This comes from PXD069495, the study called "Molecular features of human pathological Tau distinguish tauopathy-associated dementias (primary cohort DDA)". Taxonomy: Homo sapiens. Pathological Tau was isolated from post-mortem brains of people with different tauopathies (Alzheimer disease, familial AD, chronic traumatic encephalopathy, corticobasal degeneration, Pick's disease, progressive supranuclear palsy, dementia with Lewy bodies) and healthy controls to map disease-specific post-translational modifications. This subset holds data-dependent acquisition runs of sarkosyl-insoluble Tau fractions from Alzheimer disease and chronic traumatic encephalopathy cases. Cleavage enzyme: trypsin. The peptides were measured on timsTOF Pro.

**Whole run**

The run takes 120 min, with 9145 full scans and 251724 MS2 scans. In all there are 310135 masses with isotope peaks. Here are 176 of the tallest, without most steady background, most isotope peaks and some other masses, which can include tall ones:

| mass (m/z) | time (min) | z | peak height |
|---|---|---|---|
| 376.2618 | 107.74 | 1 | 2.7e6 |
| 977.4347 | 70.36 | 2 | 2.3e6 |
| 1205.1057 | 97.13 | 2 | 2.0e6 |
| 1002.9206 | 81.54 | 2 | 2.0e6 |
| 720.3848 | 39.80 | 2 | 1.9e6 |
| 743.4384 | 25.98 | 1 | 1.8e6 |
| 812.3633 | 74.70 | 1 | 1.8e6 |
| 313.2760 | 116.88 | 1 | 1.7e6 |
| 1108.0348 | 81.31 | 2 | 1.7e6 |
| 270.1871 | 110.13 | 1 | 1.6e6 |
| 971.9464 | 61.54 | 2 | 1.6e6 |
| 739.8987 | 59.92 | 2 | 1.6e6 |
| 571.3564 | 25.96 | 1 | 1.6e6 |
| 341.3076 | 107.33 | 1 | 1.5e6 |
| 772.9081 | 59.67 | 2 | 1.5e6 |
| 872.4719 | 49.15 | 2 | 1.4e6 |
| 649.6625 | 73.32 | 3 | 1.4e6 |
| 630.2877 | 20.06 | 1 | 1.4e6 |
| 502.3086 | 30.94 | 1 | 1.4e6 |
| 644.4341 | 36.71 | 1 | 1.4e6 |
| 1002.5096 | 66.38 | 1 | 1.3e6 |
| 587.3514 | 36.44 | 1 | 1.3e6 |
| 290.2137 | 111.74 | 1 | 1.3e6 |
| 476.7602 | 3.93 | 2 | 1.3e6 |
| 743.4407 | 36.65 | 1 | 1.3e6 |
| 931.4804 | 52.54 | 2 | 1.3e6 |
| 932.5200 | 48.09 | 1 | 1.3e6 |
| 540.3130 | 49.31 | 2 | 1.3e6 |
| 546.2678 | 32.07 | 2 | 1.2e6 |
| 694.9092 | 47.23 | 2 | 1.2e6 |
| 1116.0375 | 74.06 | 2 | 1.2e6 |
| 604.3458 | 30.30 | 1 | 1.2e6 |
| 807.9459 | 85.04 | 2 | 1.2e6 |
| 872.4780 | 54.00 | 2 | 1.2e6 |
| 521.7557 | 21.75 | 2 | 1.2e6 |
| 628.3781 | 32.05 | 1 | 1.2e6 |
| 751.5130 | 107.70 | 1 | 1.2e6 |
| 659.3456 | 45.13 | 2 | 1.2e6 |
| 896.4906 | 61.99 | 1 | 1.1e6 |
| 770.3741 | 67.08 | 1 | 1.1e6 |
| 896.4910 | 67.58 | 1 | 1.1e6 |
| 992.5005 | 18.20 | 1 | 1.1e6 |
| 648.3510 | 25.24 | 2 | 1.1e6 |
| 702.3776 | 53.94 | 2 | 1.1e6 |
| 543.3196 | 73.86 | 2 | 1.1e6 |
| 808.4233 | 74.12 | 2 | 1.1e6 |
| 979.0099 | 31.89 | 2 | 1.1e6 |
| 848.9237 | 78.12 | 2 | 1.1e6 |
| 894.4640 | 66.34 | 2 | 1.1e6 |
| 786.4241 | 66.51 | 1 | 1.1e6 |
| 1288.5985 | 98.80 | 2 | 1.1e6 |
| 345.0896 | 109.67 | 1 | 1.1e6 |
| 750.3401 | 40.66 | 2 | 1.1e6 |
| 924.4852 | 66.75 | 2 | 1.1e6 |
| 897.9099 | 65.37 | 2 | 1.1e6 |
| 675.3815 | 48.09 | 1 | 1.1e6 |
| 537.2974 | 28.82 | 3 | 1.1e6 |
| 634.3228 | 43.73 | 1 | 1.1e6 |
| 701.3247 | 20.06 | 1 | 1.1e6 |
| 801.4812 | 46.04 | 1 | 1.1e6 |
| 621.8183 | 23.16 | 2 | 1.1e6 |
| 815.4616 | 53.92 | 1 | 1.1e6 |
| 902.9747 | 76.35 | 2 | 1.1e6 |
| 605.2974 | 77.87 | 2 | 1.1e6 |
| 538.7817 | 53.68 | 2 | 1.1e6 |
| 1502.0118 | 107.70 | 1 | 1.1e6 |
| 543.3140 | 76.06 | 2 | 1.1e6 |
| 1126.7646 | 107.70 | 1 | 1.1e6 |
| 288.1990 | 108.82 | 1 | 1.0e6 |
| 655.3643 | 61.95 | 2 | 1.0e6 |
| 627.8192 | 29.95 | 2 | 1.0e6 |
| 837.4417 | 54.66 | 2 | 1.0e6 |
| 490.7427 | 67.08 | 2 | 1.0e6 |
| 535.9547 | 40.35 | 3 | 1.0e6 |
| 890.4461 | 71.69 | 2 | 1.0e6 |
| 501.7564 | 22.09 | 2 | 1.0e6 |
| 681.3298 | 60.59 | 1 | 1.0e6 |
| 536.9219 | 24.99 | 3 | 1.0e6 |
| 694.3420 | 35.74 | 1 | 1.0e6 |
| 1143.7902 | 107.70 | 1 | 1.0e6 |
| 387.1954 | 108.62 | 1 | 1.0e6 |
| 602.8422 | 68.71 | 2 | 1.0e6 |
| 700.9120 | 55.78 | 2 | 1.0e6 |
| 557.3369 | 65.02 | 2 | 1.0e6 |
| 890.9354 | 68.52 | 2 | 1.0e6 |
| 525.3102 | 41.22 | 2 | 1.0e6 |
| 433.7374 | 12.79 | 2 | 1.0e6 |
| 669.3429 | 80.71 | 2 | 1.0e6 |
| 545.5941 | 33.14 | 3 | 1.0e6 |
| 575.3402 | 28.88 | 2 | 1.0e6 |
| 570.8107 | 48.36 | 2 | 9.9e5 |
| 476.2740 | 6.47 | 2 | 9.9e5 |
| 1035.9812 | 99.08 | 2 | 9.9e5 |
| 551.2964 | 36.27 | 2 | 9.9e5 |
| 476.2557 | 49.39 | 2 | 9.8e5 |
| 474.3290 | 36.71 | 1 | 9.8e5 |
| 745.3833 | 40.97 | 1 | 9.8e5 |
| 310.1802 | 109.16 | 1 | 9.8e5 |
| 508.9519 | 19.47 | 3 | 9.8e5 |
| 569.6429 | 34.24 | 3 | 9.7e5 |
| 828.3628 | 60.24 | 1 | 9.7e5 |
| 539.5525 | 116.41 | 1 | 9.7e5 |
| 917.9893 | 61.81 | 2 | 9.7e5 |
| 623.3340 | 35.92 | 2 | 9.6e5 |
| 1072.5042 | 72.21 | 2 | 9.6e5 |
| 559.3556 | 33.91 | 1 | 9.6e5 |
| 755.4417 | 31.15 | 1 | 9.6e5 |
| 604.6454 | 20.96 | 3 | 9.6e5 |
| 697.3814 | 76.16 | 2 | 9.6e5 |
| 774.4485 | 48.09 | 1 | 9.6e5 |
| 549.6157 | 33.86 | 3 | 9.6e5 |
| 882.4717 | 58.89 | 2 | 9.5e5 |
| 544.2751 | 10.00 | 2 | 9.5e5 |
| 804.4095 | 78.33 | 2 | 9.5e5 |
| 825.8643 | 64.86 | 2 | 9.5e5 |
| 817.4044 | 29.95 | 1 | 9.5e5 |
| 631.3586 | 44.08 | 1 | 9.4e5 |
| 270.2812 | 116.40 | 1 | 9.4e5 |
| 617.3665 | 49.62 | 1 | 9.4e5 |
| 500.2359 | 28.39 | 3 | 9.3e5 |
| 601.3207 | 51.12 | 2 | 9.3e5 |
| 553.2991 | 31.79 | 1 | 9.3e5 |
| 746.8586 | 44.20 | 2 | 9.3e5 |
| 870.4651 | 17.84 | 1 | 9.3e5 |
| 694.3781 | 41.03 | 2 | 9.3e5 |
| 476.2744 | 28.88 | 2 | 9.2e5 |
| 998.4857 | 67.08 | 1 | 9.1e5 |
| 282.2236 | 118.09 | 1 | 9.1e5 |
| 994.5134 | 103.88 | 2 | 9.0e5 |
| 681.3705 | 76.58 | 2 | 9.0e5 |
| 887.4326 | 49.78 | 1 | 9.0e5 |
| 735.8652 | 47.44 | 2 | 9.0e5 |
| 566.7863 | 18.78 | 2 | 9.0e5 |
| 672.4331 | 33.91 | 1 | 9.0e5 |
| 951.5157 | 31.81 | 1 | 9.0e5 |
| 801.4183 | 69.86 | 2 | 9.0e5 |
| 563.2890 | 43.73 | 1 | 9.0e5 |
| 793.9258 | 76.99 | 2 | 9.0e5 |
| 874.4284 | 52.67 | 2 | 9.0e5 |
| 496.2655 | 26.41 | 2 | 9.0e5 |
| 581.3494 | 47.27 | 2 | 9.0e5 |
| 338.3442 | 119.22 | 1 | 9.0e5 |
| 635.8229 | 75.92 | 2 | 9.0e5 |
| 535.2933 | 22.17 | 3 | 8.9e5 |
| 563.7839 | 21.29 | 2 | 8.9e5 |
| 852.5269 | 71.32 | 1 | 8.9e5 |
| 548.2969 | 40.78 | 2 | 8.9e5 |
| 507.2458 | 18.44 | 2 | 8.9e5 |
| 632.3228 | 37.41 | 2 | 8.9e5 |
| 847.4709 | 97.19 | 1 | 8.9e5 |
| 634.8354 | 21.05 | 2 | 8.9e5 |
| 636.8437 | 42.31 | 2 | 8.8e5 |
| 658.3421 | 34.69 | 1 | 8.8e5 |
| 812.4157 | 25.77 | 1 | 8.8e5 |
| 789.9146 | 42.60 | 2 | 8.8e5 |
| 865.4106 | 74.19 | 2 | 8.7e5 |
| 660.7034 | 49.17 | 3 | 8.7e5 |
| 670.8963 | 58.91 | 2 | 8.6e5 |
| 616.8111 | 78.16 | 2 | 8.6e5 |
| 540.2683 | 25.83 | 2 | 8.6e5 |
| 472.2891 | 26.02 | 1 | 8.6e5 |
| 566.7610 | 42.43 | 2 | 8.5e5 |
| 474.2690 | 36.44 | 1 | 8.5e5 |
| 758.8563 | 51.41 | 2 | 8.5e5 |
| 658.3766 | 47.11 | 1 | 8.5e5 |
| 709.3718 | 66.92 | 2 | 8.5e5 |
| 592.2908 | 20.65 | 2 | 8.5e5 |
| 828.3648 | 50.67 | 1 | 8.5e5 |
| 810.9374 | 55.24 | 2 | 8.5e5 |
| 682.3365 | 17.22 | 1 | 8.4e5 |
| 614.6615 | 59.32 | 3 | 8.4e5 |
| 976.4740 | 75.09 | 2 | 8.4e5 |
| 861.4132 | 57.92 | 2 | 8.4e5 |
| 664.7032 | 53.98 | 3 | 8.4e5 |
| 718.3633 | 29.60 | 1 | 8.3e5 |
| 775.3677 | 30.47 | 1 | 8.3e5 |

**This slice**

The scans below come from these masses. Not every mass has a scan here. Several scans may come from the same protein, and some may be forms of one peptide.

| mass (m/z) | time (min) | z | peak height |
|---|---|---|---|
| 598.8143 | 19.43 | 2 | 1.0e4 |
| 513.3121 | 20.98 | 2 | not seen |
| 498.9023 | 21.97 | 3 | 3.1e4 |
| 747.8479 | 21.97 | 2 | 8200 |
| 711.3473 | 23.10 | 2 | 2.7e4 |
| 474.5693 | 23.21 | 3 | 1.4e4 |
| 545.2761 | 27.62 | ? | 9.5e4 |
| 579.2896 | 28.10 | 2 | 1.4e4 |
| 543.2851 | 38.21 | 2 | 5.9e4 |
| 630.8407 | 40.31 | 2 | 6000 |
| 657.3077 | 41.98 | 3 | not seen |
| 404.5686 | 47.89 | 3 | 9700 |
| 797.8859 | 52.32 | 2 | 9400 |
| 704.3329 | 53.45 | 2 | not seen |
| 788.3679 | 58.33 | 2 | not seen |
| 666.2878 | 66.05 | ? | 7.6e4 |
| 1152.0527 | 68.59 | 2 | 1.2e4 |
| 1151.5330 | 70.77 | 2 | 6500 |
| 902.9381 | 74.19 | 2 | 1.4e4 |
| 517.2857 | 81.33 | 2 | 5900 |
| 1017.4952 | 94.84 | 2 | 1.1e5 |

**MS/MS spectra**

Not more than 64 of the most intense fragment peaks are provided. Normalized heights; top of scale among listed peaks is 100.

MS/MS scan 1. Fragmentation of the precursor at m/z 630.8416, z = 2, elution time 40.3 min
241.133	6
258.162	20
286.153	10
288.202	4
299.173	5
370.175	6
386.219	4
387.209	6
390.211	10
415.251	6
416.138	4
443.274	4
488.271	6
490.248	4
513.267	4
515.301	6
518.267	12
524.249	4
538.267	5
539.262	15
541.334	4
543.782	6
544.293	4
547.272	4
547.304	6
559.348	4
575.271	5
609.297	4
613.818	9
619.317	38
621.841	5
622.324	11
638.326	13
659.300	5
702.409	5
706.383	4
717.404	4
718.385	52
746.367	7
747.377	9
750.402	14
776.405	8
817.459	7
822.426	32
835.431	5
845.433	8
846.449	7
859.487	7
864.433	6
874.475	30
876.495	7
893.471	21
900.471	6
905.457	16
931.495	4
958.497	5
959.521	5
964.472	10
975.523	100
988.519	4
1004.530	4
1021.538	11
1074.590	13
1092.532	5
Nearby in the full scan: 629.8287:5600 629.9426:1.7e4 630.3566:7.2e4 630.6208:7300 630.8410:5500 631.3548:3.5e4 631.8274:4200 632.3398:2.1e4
Top candidate: WVTGVVTQGASR (high, 99%)
Ions assigned:
975.52	y10
718.39	y7
619.32	y6
874.48	y9
258.16	a2
1074.59	y11
518.27	y5
622.32	prec-17^2+
286.15	b2
390.21	y4
817.46	y8
387.21	b3
488.27	y10^2+
958.50	y10-17
621.84	prec-18^2+

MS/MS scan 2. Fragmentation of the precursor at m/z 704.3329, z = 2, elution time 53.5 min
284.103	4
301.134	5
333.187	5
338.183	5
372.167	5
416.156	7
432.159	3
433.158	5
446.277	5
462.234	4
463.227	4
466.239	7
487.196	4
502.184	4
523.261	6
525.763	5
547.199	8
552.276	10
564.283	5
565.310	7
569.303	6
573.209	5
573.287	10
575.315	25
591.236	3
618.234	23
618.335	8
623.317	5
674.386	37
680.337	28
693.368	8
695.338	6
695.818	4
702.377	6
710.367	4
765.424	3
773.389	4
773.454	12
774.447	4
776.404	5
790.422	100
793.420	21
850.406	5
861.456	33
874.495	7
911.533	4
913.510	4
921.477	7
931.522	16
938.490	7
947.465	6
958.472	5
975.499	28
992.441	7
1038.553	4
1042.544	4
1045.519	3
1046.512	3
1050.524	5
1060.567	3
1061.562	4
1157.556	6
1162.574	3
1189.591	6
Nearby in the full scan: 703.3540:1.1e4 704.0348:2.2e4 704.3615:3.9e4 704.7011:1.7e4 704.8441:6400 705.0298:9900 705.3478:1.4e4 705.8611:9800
Top candidate: MDWNAPQVQYR (high, 99%)
Ions assigned:
790.42	y6
861.46	y7
975.50	y8
618.23	b5
547.20	b4
693.37	y5
416.16	DWN internal
565.31	y4
466.24	y3
338.18	y2
433.16	b3
372.17	WNA internal
958.47	y8-17
695.82	prec-17^2+
487.20	DWNA internal
773.39	y6-17

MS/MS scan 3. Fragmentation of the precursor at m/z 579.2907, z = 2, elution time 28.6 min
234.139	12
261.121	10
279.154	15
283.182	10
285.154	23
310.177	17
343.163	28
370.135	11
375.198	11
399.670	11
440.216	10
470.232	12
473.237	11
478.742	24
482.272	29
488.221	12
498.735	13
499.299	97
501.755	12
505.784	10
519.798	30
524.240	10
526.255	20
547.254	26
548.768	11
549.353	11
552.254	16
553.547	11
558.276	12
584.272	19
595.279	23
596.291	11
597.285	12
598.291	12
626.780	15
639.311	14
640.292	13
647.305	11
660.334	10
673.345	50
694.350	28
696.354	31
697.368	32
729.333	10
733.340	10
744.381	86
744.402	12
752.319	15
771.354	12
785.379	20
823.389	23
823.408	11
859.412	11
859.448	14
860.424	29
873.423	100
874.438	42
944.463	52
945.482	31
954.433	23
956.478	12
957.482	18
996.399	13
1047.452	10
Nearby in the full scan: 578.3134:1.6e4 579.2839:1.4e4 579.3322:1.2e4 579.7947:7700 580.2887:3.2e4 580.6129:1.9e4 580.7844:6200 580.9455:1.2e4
Top candidate: GGVAEAC(pam)PNIR (high, 99%)
Ions assigned:
873.42	y7
499.30	y4
744.38	y6
944.46	y8
673.35	y5
482.27	y4-17
285.15	b4
Likely interfering peptide: QAKEEAQMEVEQYR, 3+, precursor 580.28. Ions: y4 595.28, y5 694.35, b7 785.38, y6 823.39, y7 954.43

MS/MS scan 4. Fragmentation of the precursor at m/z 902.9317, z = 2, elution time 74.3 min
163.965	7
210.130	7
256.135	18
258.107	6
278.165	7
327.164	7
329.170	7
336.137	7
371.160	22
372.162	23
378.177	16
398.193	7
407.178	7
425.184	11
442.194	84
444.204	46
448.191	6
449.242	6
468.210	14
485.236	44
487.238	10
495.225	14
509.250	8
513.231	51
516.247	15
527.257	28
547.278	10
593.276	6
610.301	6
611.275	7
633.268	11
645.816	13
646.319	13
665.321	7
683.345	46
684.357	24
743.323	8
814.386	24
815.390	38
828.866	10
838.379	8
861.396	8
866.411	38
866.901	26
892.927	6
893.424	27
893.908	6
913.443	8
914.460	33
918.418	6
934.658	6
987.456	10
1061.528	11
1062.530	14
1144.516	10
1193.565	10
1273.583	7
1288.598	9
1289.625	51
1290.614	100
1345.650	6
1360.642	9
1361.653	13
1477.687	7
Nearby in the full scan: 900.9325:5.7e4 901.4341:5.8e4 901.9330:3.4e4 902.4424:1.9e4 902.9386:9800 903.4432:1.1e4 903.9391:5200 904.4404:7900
Top candidate: no reliable match

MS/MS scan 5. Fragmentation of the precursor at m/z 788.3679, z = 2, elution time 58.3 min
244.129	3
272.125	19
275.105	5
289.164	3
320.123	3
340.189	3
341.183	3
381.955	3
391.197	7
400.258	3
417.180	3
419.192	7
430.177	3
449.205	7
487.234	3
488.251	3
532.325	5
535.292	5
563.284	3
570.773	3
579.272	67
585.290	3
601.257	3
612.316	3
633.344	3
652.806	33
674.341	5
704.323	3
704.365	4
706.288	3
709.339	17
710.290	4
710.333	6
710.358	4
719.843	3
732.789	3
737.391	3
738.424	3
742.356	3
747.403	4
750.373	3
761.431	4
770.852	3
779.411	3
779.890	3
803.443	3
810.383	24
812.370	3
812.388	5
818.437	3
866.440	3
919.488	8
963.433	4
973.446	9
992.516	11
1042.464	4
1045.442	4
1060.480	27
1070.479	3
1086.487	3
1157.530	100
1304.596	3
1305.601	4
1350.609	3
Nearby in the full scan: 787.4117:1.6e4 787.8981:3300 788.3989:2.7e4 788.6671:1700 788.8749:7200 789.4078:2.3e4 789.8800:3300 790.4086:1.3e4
Top candidate: GDVFPSYTC(pam)TC(pam)LK (high, 99%)
Ions assigned:
1157.53	y9
579.27	y9^2+
652.81	y10^2+
1060.48	y8
810.38	y6
272.13	b3
709.34	y5
973.45	y7
449.21	PSYT internal
391.20	a4
419.19	b4
535.29	y4
1042.46	y8-18
1305.60	y10 isotope
1304.60	y10
487.23	y7^2+
244.13	a3

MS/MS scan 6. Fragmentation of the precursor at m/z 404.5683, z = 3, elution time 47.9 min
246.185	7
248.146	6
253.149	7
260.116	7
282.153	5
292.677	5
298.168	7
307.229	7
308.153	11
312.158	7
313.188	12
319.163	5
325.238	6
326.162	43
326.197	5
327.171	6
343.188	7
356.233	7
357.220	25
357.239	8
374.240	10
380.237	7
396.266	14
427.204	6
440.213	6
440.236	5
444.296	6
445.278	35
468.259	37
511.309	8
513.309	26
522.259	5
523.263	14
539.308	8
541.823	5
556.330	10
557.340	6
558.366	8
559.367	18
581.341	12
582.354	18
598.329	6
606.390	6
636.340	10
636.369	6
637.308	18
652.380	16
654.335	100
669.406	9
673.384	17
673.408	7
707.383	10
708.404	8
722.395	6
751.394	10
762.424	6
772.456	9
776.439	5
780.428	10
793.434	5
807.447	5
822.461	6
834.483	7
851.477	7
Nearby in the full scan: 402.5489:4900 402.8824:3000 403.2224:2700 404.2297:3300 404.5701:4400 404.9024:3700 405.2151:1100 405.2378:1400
Top candidate: WRPVDLAQVK (high, 99%)
Ions assigned:
654.34	b5
326.16	b2-17
468.26	RPVD internal
445.28	y4
513.31	y9^2+
357.22	y3-17
637.31	b5-17
673.38	y6
313.19	LAQ internal
374.24	y3
772.46	y7
539.31	b4
558.37	y5
312.16	PVD internal
343.19	b2
246.19	y2
440.24	b3
319.16	b5-17^2+

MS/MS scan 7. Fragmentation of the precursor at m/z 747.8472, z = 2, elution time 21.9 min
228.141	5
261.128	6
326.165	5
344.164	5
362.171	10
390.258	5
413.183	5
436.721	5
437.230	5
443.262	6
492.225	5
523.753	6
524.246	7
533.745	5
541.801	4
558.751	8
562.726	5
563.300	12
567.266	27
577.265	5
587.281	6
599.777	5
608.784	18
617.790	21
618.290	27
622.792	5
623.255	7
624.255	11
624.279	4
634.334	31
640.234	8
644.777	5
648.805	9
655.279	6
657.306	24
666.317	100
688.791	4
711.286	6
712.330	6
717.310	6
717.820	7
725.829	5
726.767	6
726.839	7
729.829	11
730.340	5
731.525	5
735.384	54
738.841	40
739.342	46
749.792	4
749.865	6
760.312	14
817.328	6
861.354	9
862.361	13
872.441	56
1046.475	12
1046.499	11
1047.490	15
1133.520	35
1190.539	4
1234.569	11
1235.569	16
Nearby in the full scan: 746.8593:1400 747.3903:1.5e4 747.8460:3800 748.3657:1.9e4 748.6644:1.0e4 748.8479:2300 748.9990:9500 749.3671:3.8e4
Top candidate: YPTSC(pam)HTAC(pam)TLR (high, 99%)
Ions assigned:
666.32	y11^2+
872.44	y7
735.38	y6
739.34	prec-17^2+
738.84	prec-18^2+
1133.52	y9
634.33	y5
618.29	y10^2+ isotope
567.27	y9^2+
657.31	y11-18^2+
617.79	y10^2+
608.78	y10-18^2+
1235.57	y10 isotope
760.31	b6
1046.48	y8
563.30	y4
1234.57	y10
362.17	b3
861.35	b7
558.75	y9-17^2+
623.26	b5
261.13	b2
523.75	y8^2+
436.72	y7^2+
344.16	b3-18

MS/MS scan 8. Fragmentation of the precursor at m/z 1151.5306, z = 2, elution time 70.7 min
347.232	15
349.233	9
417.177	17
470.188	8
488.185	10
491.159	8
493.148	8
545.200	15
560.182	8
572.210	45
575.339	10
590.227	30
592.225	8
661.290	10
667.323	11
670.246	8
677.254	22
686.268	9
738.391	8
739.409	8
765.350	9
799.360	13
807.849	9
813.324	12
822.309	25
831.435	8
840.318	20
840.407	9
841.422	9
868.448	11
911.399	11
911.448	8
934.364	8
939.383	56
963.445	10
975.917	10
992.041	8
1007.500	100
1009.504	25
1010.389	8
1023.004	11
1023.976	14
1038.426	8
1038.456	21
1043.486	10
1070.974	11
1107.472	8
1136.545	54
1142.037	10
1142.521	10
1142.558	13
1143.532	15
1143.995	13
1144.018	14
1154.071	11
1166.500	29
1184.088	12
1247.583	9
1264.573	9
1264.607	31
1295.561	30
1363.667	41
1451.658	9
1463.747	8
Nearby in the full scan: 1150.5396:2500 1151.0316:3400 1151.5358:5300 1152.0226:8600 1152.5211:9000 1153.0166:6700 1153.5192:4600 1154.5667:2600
Top candidate: DGSC(pam)GVSYVVQEPGDYEVSIK (high, 99%)
Ions assigned:
1007.50	y9
939.38	b9
1136.55	y10
572.21	b6-18
1363.67	y12
1264.61	y11
590.23	b6
1295.56	b12
1166.50	b11
822.31	b8-18
677.25	b7
1038.46	b10
840.32	b8
347.23	y3
1142.52	prec-18^2+
575.34	y5
1247.58	y11-17
491.16	b5
738.39	y6

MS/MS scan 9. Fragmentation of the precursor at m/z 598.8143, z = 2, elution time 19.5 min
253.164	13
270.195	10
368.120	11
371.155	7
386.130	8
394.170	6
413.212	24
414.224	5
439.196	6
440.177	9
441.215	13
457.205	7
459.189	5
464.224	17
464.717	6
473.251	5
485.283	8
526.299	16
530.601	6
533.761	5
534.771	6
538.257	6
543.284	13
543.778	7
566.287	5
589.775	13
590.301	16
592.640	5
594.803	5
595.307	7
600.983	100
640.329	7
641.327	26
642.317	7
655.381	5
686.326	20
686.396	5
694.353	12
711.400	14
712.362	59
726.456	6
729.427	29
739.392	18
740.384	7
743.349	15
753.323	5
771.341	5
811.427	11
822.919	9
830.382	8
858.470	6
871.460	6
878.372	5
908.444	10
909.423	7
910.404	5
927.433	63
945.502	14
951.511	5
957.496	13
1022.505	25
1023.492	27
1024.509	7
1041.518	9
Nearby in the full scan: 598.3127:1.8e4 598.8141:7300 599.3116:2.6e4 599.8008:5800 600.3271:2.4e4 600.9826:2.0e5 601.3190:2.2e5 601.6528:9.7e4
Top candidate: LRPSGPMPADR (high, 99%)
Ions assigned:
927.43	y9
1022.51	b10
686.33	y6
739.39	b7
464.22	y9^2+
590.30	prec-17^2+
743.35	y7
711.40	a7
441.22	y4-17
253.16	b2-17
270.20	b2
830.38	y8
909.42	y9-18
910.40	y9-17
533.76	y10-17^2+

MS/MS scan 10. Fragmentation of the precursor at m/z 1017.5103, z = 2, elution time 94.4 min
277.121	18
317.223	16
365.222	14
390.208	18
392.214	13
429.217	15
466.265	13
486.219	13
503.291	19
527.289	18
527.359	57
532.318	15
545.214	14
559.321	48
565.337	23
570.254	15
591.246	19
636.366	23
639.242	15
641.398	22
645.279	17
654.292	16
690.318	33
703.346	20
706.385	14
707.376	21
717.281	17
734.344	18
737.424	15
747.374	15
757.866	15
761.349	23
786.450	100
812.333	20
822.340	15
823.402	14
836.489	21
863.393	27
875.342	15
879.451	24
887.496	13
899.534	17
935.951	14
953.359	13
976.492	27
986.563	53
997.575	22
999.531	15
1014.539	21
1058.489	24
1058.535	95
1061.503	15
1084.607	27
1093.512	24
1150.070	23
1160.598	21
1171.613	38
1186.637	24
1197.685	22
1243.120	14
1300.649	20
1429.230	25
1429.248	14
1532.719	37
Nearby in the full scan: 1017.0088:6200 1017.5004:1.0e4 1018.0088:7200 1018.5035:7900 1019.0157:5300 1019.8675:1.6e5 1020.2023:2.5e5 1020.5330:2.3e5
Top candidate: FELLGC(pam)ELN(deam)GC(pam)ANPLGLK (fairly high, 95%)
Ions assigned:
1058.54	y10
527.36	y5
1171.61	y11
863.39	b7
976.49	b8
879.45	y16^2+
641.40	y6
1300.65	y12
503.29	b4
390.21	b3
277.12	b2
734.34	b6
317.22	y3
757.87	y14-17^2+

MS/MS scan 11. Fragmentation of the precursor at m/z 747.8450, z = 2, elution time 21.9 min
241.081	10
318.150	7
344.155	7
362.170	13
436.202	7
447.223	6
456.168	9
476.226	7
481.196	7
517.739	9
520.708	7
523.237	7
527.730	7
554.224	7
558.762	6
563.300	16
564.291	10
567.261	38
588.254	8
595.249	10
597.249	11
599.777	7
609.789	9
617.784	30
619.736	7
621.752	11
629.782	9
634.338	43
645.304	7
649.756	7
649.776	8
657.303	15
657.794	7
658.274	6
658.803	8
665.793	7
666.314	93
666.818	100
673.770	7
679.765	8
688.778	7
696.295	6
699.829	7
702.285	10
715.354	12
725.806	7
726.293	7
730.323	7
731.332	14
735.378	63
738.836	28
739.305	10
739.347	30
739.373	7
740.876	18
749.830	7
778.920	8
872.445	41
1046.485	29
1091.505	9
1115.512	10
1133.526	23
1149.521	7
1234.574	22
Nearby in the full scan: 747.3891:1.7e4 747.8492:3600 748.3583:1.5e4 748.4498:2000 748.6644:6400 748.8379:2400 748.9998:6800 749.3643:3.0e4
The same precursor as scan 7 and at about the same time. Recurring here: that scan's y6, y7, y8, y9, y9^2+, y10, y10^2+ and y11^2+.
Top candidate: YPTSC(pam)HTAC(pam)TLR (high, 99%)
Ions assigned:
666.82	y11^2+ isotope
666.31	y11^2+
735.38	y6
634.34	y5
872.45	y7
567.26	y9^2+
617.78	y10^2+
1046.49	y8
738.84	prec-18^2+
1133.53	y9
1234.57	y10
563.30	y4
657.30	y11-18^2+
362.17	b3
597.25	PTSC(pam)H internal
595.25	b10-18^2+
1115.51	y9-18
657.79	y11-17^2+
344.16	b3-18

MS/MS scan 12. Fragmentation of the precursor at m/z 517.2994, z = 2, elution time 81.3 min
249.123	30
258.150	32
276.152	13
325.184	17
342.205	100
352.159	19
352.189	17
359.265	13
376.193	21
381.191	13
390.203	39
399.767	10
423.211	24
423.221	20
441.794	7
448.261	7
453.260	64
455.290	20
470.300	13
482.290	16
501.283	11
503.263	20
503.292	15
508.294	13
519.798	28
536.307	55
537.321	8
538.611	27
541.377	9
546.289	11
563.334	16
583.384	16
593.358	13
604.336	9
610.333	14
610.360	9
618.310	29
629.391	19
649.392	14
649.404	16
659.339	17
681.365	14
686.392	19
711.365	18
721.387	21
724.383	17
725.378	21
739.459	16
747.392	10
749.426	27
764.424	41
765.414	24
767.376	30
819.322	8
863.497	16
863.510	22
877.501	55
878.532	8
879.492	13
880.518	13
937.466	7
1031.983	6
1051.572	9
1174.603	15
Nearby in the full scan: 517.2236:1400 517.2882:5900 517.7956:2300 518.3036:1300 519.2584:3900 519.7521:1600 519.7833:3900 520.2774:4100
Top candidate: GVIDLIFEK (high, 98%)
Ions assigned:
536.31	y4
877.50	y7
764.42	y6
390.20	IFE internal
258.15	y2-18
423.22	y3
649.39	y5
276.15	y2
593.36	b6-18
508.29	prec-18^2+
747.39	y6-17

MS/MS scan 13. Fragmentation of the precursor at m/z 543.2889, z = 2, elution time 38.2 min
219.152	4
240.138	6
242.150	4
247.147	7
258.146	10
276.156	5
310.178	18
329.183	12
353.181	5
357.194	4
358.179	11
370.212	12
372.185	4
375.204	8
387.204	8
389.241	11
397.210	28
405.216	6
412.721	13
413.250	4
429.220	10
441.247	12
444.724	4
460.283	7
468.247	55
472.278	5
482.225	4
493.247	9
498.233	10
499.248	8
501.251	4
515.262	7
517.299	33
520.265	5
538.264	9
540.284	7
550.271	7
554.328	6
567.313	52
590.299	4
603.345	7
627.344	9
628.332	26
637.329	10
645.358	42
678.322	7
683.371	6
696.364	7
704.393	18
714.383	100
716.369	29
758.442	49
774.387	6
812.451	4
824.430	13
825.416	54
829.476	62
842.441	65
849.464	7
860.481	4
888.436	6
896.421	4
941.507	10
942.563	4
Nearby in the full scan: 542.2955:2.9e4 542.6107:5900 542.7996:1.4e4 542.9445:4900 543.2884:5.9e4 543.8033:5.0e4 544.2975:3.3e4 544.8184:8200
Top candidate: GSVQFVASYK (high, 99%)
Ions assigned:
714.38	y6
842.44	y7
468.25	y4
825.42	y7-17
567.31	y5
397.21	y3
310.18	y2
412.72	y7-18^2+
824.43	y7-18
941.51	y8
258.15	VAS internal
375.20	VQF internal
696.36	y6-18
247.15	FV internal
405.22	FVAS internal
372.19	b4
501.25	b5-18

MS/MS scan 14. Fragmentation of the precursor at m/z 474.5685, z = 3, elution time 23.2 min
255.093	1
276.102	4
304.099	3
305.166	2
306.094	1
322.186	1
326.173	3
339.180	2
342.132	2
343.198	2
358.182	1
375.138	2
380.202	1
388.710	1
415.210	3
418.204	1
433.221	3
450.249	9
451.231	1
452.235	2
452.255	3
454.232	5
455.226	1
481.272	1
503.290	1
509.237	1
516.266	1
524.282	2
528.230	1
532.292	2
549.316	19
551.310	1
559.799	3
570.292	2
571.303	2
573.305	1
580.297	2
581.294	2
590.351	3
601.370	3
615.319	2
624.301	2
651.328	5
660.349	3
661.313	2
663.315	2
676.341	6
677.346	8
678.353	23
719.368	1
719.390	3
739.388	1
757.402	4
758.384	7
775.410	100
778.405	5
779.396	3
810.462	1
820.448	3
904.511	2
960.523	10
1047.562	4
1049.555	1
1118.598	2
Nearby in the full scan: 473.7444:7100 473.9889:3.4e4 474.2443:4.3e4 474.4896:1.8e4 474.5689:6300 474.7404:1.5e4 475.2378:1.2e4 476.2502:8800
Top candidate: C(pam)EASGKPEVQFR (high, 99%)
Ions assigned:
775.41	y6
678.35	y5
549.32	y4
960.52	y8
450.25	y3
758.38	y6-17
454.23	PEVQ internal
757.40	y6-18
1047.56	y9
276.10	a2
559.80	y10^2+
304.10	b2
452.26	y7^2+
433.22	y3-17
660.35	y5-18
326.17	PEV internal
615.32	y11-18^2+
524.28	y9^2+
305.17	y2-17
532.29	y4-17
375.14	b3
624.30	b11^2+
1118.60	y10
322.19	y2

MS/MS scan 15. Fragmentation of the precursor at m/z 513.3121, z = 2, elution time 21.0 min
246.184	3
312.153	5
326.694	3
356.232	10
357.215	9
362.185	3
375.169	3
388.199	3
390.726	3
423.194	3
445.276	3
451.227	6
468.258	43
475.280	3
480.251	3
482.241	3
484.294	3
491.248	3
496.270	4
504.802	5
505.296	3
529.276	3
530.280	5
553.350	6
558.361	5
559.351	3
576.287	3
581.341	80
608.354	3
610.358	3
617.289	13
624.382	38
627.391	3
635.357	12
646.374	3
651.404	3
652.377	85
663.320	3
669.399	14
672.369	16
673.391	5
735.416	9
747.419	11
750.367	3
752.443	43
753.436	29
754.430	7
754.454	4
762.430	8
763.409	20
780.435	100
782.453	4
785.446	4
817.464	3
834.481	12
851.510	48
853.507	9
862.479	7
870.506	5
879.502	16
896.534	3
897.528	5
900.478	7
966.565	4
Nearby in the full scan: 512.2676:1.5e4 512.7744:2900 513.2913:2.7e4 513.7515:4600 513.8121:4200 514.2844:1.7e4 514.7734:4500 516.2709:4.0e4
Compared with scan 6, this peptide measures about 186.07 Da lighter. Shared peaks include scan 6's y2, y4, y5 and y6. Shifted by that mass: scan 6's b5 to 468.26 (b4 here).
Top candidate: RPVDLAQVK (high, 99%)
Ions assigned:
780.44	b7
652.38	b6
581.34	b5
851.51	y8-18
752.44	a7
468.26	b4
624.38	a6
763.41	b7-17
879.50	b8
635.36	b6-17
356.23	y3-18
357.22	y3-17
762.43	b7-18
862.48	b8-17
451.23	b4-17
553.35	a5
312.15	PVD internal
558.36	y5
673.39	y6
504.80	prec-17^2+
754.45	y7-18
390.73	b7^2+
246.18	y2
326.69	b6^2+
445.28	y4

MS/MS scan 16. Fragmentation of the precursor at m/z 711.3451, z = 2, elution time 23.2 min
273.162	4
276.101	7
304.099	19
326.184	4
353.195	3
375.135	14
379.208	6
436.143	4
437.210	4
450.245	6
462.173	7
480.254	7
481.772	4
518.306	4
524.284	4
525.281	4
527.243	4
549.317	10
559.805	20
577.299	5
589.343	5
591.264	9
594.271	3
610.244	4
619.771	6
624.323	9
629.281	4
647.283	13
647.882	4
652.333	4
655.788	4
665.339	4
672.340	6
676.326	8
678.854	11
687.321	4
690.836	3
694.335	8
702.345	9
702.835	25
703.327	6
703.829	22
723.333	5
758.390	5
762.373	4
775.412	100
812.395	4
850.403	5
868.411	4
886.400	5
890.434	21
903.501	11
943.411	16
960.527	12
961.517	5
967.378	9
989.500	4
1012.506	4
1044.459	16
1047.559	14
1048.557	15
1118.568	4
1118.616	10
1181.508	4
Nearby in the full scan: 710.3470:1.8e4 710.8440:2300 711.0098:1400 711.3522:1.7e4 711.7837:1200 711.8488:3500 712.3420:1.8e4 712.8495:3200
Same neutral mass as scan 14, at another charge and at about the same time. Recurring here: scan 14's y3, y4, y6, y8, y9, y9^2+, y10 and y10^2+.
Top candidate: C(pam)EASGKPEVQFR (high, 99%)
Ions assigned:
775.41	y6
702.84	prec-17^2+
559.81	y10^2+
304.10	b2
1048.56	y9 isotope
375.14	b3
1047.56	y9
647.28	b6
960.53	y8
903.50	y7
549.32	y4
1118.62	y10
624.32	y11^2+
702.35	prec-18^2+
276.10	a2
462.17	b4
450.25	y3
379.21	y6-18^2+
758.39	y6-17
629.28	b6-18
524.28	y9^2+

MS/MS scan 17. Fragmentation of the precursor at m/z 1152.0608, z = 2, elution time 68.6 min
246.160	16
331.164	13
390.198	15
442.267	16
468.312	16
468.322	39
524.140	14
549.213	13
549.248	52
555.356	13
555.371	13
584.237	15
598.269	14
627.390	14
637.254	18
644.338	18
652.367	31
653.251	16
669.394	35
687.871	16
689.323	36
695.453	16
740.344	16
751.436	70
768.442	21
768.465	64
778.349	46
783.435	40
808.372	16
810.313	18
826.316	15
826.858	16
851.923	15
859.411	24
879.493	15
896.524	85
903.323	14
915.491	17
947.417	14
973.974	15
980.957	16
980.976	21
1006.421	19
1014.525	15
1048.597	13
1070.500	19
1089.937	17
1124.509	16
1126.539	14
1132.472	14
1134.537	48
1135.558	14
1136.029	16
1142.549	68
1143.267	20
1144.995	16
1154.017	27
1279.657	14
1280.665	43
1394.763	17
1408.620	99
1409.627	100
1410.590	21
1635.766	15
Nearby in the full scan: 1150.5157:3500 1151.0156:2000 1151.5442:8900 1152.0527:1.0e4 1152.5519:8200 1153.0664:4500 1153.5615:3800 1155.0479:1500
Top candidate: unassigned

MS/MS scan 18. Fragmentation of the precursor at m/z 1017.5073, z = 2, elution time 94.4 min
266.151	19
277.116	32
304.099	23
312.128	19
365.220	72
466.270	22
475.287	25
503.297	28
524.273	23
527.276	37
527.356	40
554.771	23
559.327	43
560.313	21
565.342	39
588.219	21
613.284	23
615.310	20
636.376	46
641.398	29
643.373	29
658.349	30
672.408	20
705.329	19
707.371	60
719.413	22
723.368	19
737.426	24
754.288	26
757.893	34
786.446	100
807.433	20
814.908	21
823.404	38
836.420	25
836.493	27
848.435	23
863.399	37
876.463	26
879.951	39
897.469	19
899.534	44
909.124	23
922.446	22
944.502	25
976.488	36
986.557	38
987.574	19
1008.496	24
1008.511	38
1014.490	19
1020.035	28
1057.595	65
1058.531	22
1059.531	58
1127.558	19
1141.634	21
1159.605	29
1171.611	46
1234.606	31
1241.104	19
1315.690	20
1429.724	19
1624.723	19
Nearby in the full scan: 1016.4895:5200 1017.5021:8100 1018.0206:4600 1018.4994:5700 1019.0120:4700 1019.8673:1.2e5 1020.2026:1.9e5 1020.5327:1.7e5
Top candidate: FELLGC(pam)ELN(deam)GC(pam)ANPLGLK (very low, 35%) or FELLGC(pam)ELNGC(pam)AN(deam)PLGLK (very low, 5%)
Positional isomers that this scan does not fully resolve.
Ions assigned (best match):
1171.61	y11
527.36	y5
863.40	b7
976.49	b8
277.12	b2
641.40	y6
1008.50	prec-18^2+
1058.53	y10
560.31	b5

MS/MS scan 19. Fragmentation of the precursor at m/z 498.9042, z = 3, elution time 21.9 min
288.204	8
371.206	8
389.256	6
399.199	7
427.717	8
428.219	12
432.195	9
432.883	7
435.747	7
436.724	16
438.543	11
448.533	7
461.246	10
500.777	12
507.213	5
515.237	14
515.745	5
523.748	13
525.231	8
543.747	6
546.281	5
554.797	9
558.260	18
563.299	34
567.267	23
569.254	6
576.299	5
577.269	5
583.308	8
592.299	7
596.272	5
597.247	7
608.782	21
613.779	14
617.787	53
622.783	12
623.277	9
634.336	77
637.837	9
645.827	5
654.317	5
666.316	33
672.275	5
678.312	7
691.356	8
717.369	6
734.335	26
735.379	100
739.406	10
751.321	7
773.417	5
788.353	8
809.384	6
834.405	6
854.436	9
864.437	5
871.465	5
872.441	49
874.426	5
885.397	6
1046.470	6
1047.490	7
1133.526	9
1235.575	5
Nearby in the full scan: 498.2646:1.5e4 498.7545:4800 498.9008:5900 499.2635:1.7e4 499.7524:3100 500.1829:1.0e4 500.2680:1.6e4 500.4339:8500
Same neutral mass as scan 7, in a different charge state and at about the same time. The peaks in common include that scan's y7, y7^2+, y8, y8^2+, y9, y9^2+, y10^2+ and y11^2+.
Top candidate: YPTSC(pam)HTAC(pam)TLR (high, 99%)
Ions assigned:
735.38	y6
634.34	y5
617.79	y10^2+
872.44	y7
563.30	y4
666.32	y11^2+
567.27	y9^2+
608.78	y10-18^2+
558.26	y9-18^2+
436.72	y7^2+
515.24	y8-17^2+
523.75	y8^2+
428.22	y7-17^2+
1133.53	y9
854.44	y7-18
427.72	y7-18^2+
288.20	y2
597.25	PTSC(pam)H internal
1046.47	y8
717.37	y6-18
389.26	y3
546.28	y4-17

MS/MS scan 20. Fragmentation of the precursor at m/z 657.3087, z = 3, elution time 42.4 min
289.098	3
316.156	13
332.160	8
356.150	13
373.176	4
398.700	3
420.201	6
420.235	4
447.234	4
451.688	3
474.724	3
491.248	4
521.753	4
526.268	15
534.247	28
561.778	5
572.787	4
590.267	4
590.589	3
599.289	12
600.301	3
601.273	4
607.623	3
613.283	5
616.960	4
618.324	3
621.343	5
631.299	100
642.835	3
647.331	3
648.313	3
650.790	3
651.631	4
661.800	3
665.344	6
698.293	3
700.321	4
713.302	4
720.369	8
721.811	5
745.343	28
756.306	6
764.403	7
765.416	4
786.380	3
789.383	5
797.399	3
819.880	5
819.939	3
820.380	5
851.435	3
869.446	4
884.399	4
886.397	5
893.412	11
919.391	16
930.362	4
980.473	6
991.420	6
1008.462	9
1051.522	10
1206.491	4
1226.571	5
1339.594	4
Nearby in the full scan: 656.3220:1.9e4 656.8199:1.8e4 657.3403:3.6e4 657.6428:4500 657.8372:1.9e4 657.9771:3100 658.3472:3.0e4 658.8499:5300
Top candidate: SPFPVHVSEAC(pam)NPNAC(pam)R (high, 99%)
Ions assigned:
631.30	y5
745.34	y6
534.25	y4
919.39	y7
526.27	b10^2+
316.16	y5^2+
893.41	y15^2+
1051.52	b10
332.16	b3
764.40	b7
665.34	b6
420.20	y3
980.47	b9
721.81	y12^2+
820.38	y14^2+ isotope
613.28	b11^2+
819.88	y14^2+
884.40	y15-18^2+
373.18	y6^2+
1339.59	b12
1206.49	y10
713.30	y12-17^2+
651.63	prec-17^3+
647.33	b6-18
661.80	b12-17^2+
289.10	C(pam)N internal
451.69	y7-17^2+
851.44	b8

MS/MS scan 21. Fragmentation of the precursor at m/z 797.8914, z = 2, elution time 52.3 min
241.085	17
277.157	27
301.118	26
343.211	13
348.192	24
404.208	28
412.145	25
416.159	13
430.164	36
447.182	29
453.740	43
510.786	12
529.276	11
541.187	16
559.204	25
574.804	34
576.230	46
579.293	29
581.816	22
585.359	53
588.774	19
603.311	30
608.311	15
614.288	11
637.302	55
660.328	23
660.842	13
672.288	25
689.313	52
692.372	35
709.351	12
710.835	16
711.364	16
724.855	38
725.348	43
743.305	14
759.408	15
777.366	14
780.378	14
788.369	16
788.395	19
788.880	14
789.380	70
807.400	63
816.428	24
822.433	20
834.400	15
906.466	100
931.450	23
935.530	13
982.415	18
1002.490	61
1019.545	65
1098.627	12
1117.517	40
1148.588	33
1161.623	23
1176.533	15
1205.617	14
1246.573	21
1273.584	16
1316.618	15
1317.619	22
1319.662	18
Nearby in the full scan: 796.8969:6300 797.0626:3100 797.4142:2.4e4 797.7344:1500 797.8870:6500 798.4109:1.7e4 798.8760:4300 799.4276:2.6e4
Top candidate: LYAQDADGC(pam)PIDIK picked at isotope +2 (high, 98%)
Ions assigned:
1002.49	y9
585.36	y5
1117.52	y10
277.16	b2
348.19	b3
816.43	y7
931.45	y8
1317.62	y12 isotope
788.37	prec-17^2+
759.41	y6
1316.62	y12
614.29	y11-18^2+

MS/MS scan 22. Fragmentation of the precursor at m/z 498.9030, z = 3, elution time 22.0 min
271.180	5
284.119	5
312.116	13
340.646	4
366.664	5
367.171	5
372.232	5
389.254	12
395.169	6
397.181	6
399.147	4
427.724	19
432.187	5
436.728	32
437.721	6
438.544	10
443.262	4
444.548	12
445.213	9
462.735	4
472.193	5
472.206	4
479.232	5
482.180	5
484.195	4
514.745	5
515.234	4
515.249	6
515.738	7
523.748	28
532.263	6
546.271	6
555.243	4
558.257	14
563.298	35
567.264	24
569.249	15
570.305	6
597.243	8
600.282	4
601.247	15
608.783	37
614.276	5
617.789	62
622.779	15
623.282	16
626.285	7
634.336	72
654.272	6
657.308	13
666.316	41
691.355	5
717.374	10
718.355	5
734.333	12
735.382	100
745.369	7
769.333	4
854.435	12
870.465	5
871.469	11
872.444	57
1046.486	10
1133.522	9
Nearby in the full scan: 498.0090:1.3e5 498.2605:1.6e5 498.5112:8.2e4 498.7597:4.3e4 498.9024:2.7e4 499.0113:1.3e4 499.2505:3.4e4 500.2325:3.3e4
Same precursor as scan 19 and at about the same time. Shared peaks include that scan's y7, y7^2+, y8, y8^2+, y9, y9^2+, y10^2+ and y11^2+.
Top candidate: YPTSC(pam)HTAC(pam)TLR (high, 99%)
Ions assigned:
735.38	y6
634.34	y5
617.79	y10^2+
872.44	y7
666.32	y11^2+
608.78	y10-18^2+
563.30	y4
436.73	y7^2+
523.75	y8^2+
567.26	y9^2+
427.72	y7-18^2+
558.26	y9-18^2+
312.12	C(pam)H internal
657.31	y11-18^2+
854.44	y7-18
444.55	y11^3+
389.25	y3
717.37	y6-18
1046.49	y8
1133.52	y9
597.24	PTSC(pam)H internal
546.27	y4-17
515.25	y8-18^2+ isotope
271.18	y2-17
284.12	C(pam)H-28 internal
514.75	y8-18^2+
718.36	y6-17
484.20	C(pam)HTA internal
399.15	SC(pam)H internal
515.23	y8-17^2+

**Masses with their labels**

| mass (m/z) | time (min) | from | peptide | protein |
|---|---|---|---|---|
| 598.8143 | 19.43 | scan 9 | LRPSGPMPADR | L1CAM |
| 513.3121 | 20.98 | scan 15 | RPVDLAQVK | L1CAM |
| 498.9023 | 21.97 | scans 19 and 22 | YPTSC(pam)HTAC(pam)TLR | MFGE8 |
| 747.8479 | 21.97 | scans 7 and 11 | YPTSC(pam)HTAC(pam)TLR | MFGE8 |
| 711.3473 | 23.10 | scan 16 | C(pam)EASGKPEVQFR | L1CAM |
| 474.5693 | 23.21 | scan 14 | C(pam)EASGKPEVQFR | L1CAM |
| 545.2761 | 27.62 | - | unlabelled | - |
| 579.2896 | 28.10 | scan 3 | GGVAEAC(pam)PNIR | TBCE |
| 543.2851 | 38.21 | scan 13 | GSVQFVASYK | MFGE8 |
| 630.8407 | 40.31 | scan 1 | WVTGVVTQGASR | MFGE8 |
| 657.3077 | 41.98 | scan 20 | SPFPVHVSEAC(pam)NPNAC(pam)R | FLNC |
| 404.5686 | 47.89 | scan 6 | WRPVDLAQVK | L1CAM |
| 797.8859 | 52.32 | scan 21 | LYAQDADGC(pam)PIDIK picked at isotope +2 | FLNC |
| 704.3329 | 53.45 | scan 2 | MDWNAPQVQYR | L1CAM |
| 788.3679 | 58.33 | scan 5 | GDVFPSYTC(pam)TC(pam)LK | MFGE8 |
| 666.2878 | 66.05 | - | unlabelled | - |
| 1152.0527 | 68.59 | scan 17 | unlabelled | - |
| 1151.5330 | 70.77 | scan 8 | DGSC(pam)GVSYVVQEPGDYEVSIK | FLNC |
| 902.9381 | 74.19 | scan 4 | unlabelled | - |
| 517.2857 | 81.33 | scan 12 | GVIDLIFEK | EIF4G1 |
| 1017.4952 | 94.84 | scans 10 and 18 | FELLGC(pam)ELN(deam)GC(pam)ANPLGLK | MFGE8 |

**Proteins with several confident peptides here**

- Scans 1, 5, 7, 10, 11, 13, 19 and 22: 5 peptides of Lactadherin (MFGE8, Q08431). These scans cover residues 47-59, 137-148, 208-237 and 311-320 of its 387 residues. Scan 18 may belong here too.
- Scans 2, 6, 9, 14, 15 and 16: 5 peptides of Neural cell adhesion molecule L1 (L1CAM, P32004). These scans cover residues 57-68, 277-287, 741-751 and 833-842 of its 1257 residues.
- Scans 8, 20 and 21: 3 peptides of Filamin-C (FLNC, Q14315). These scans cover residues 462-478, 704-717 and 2366-2386 of its 2725 residues.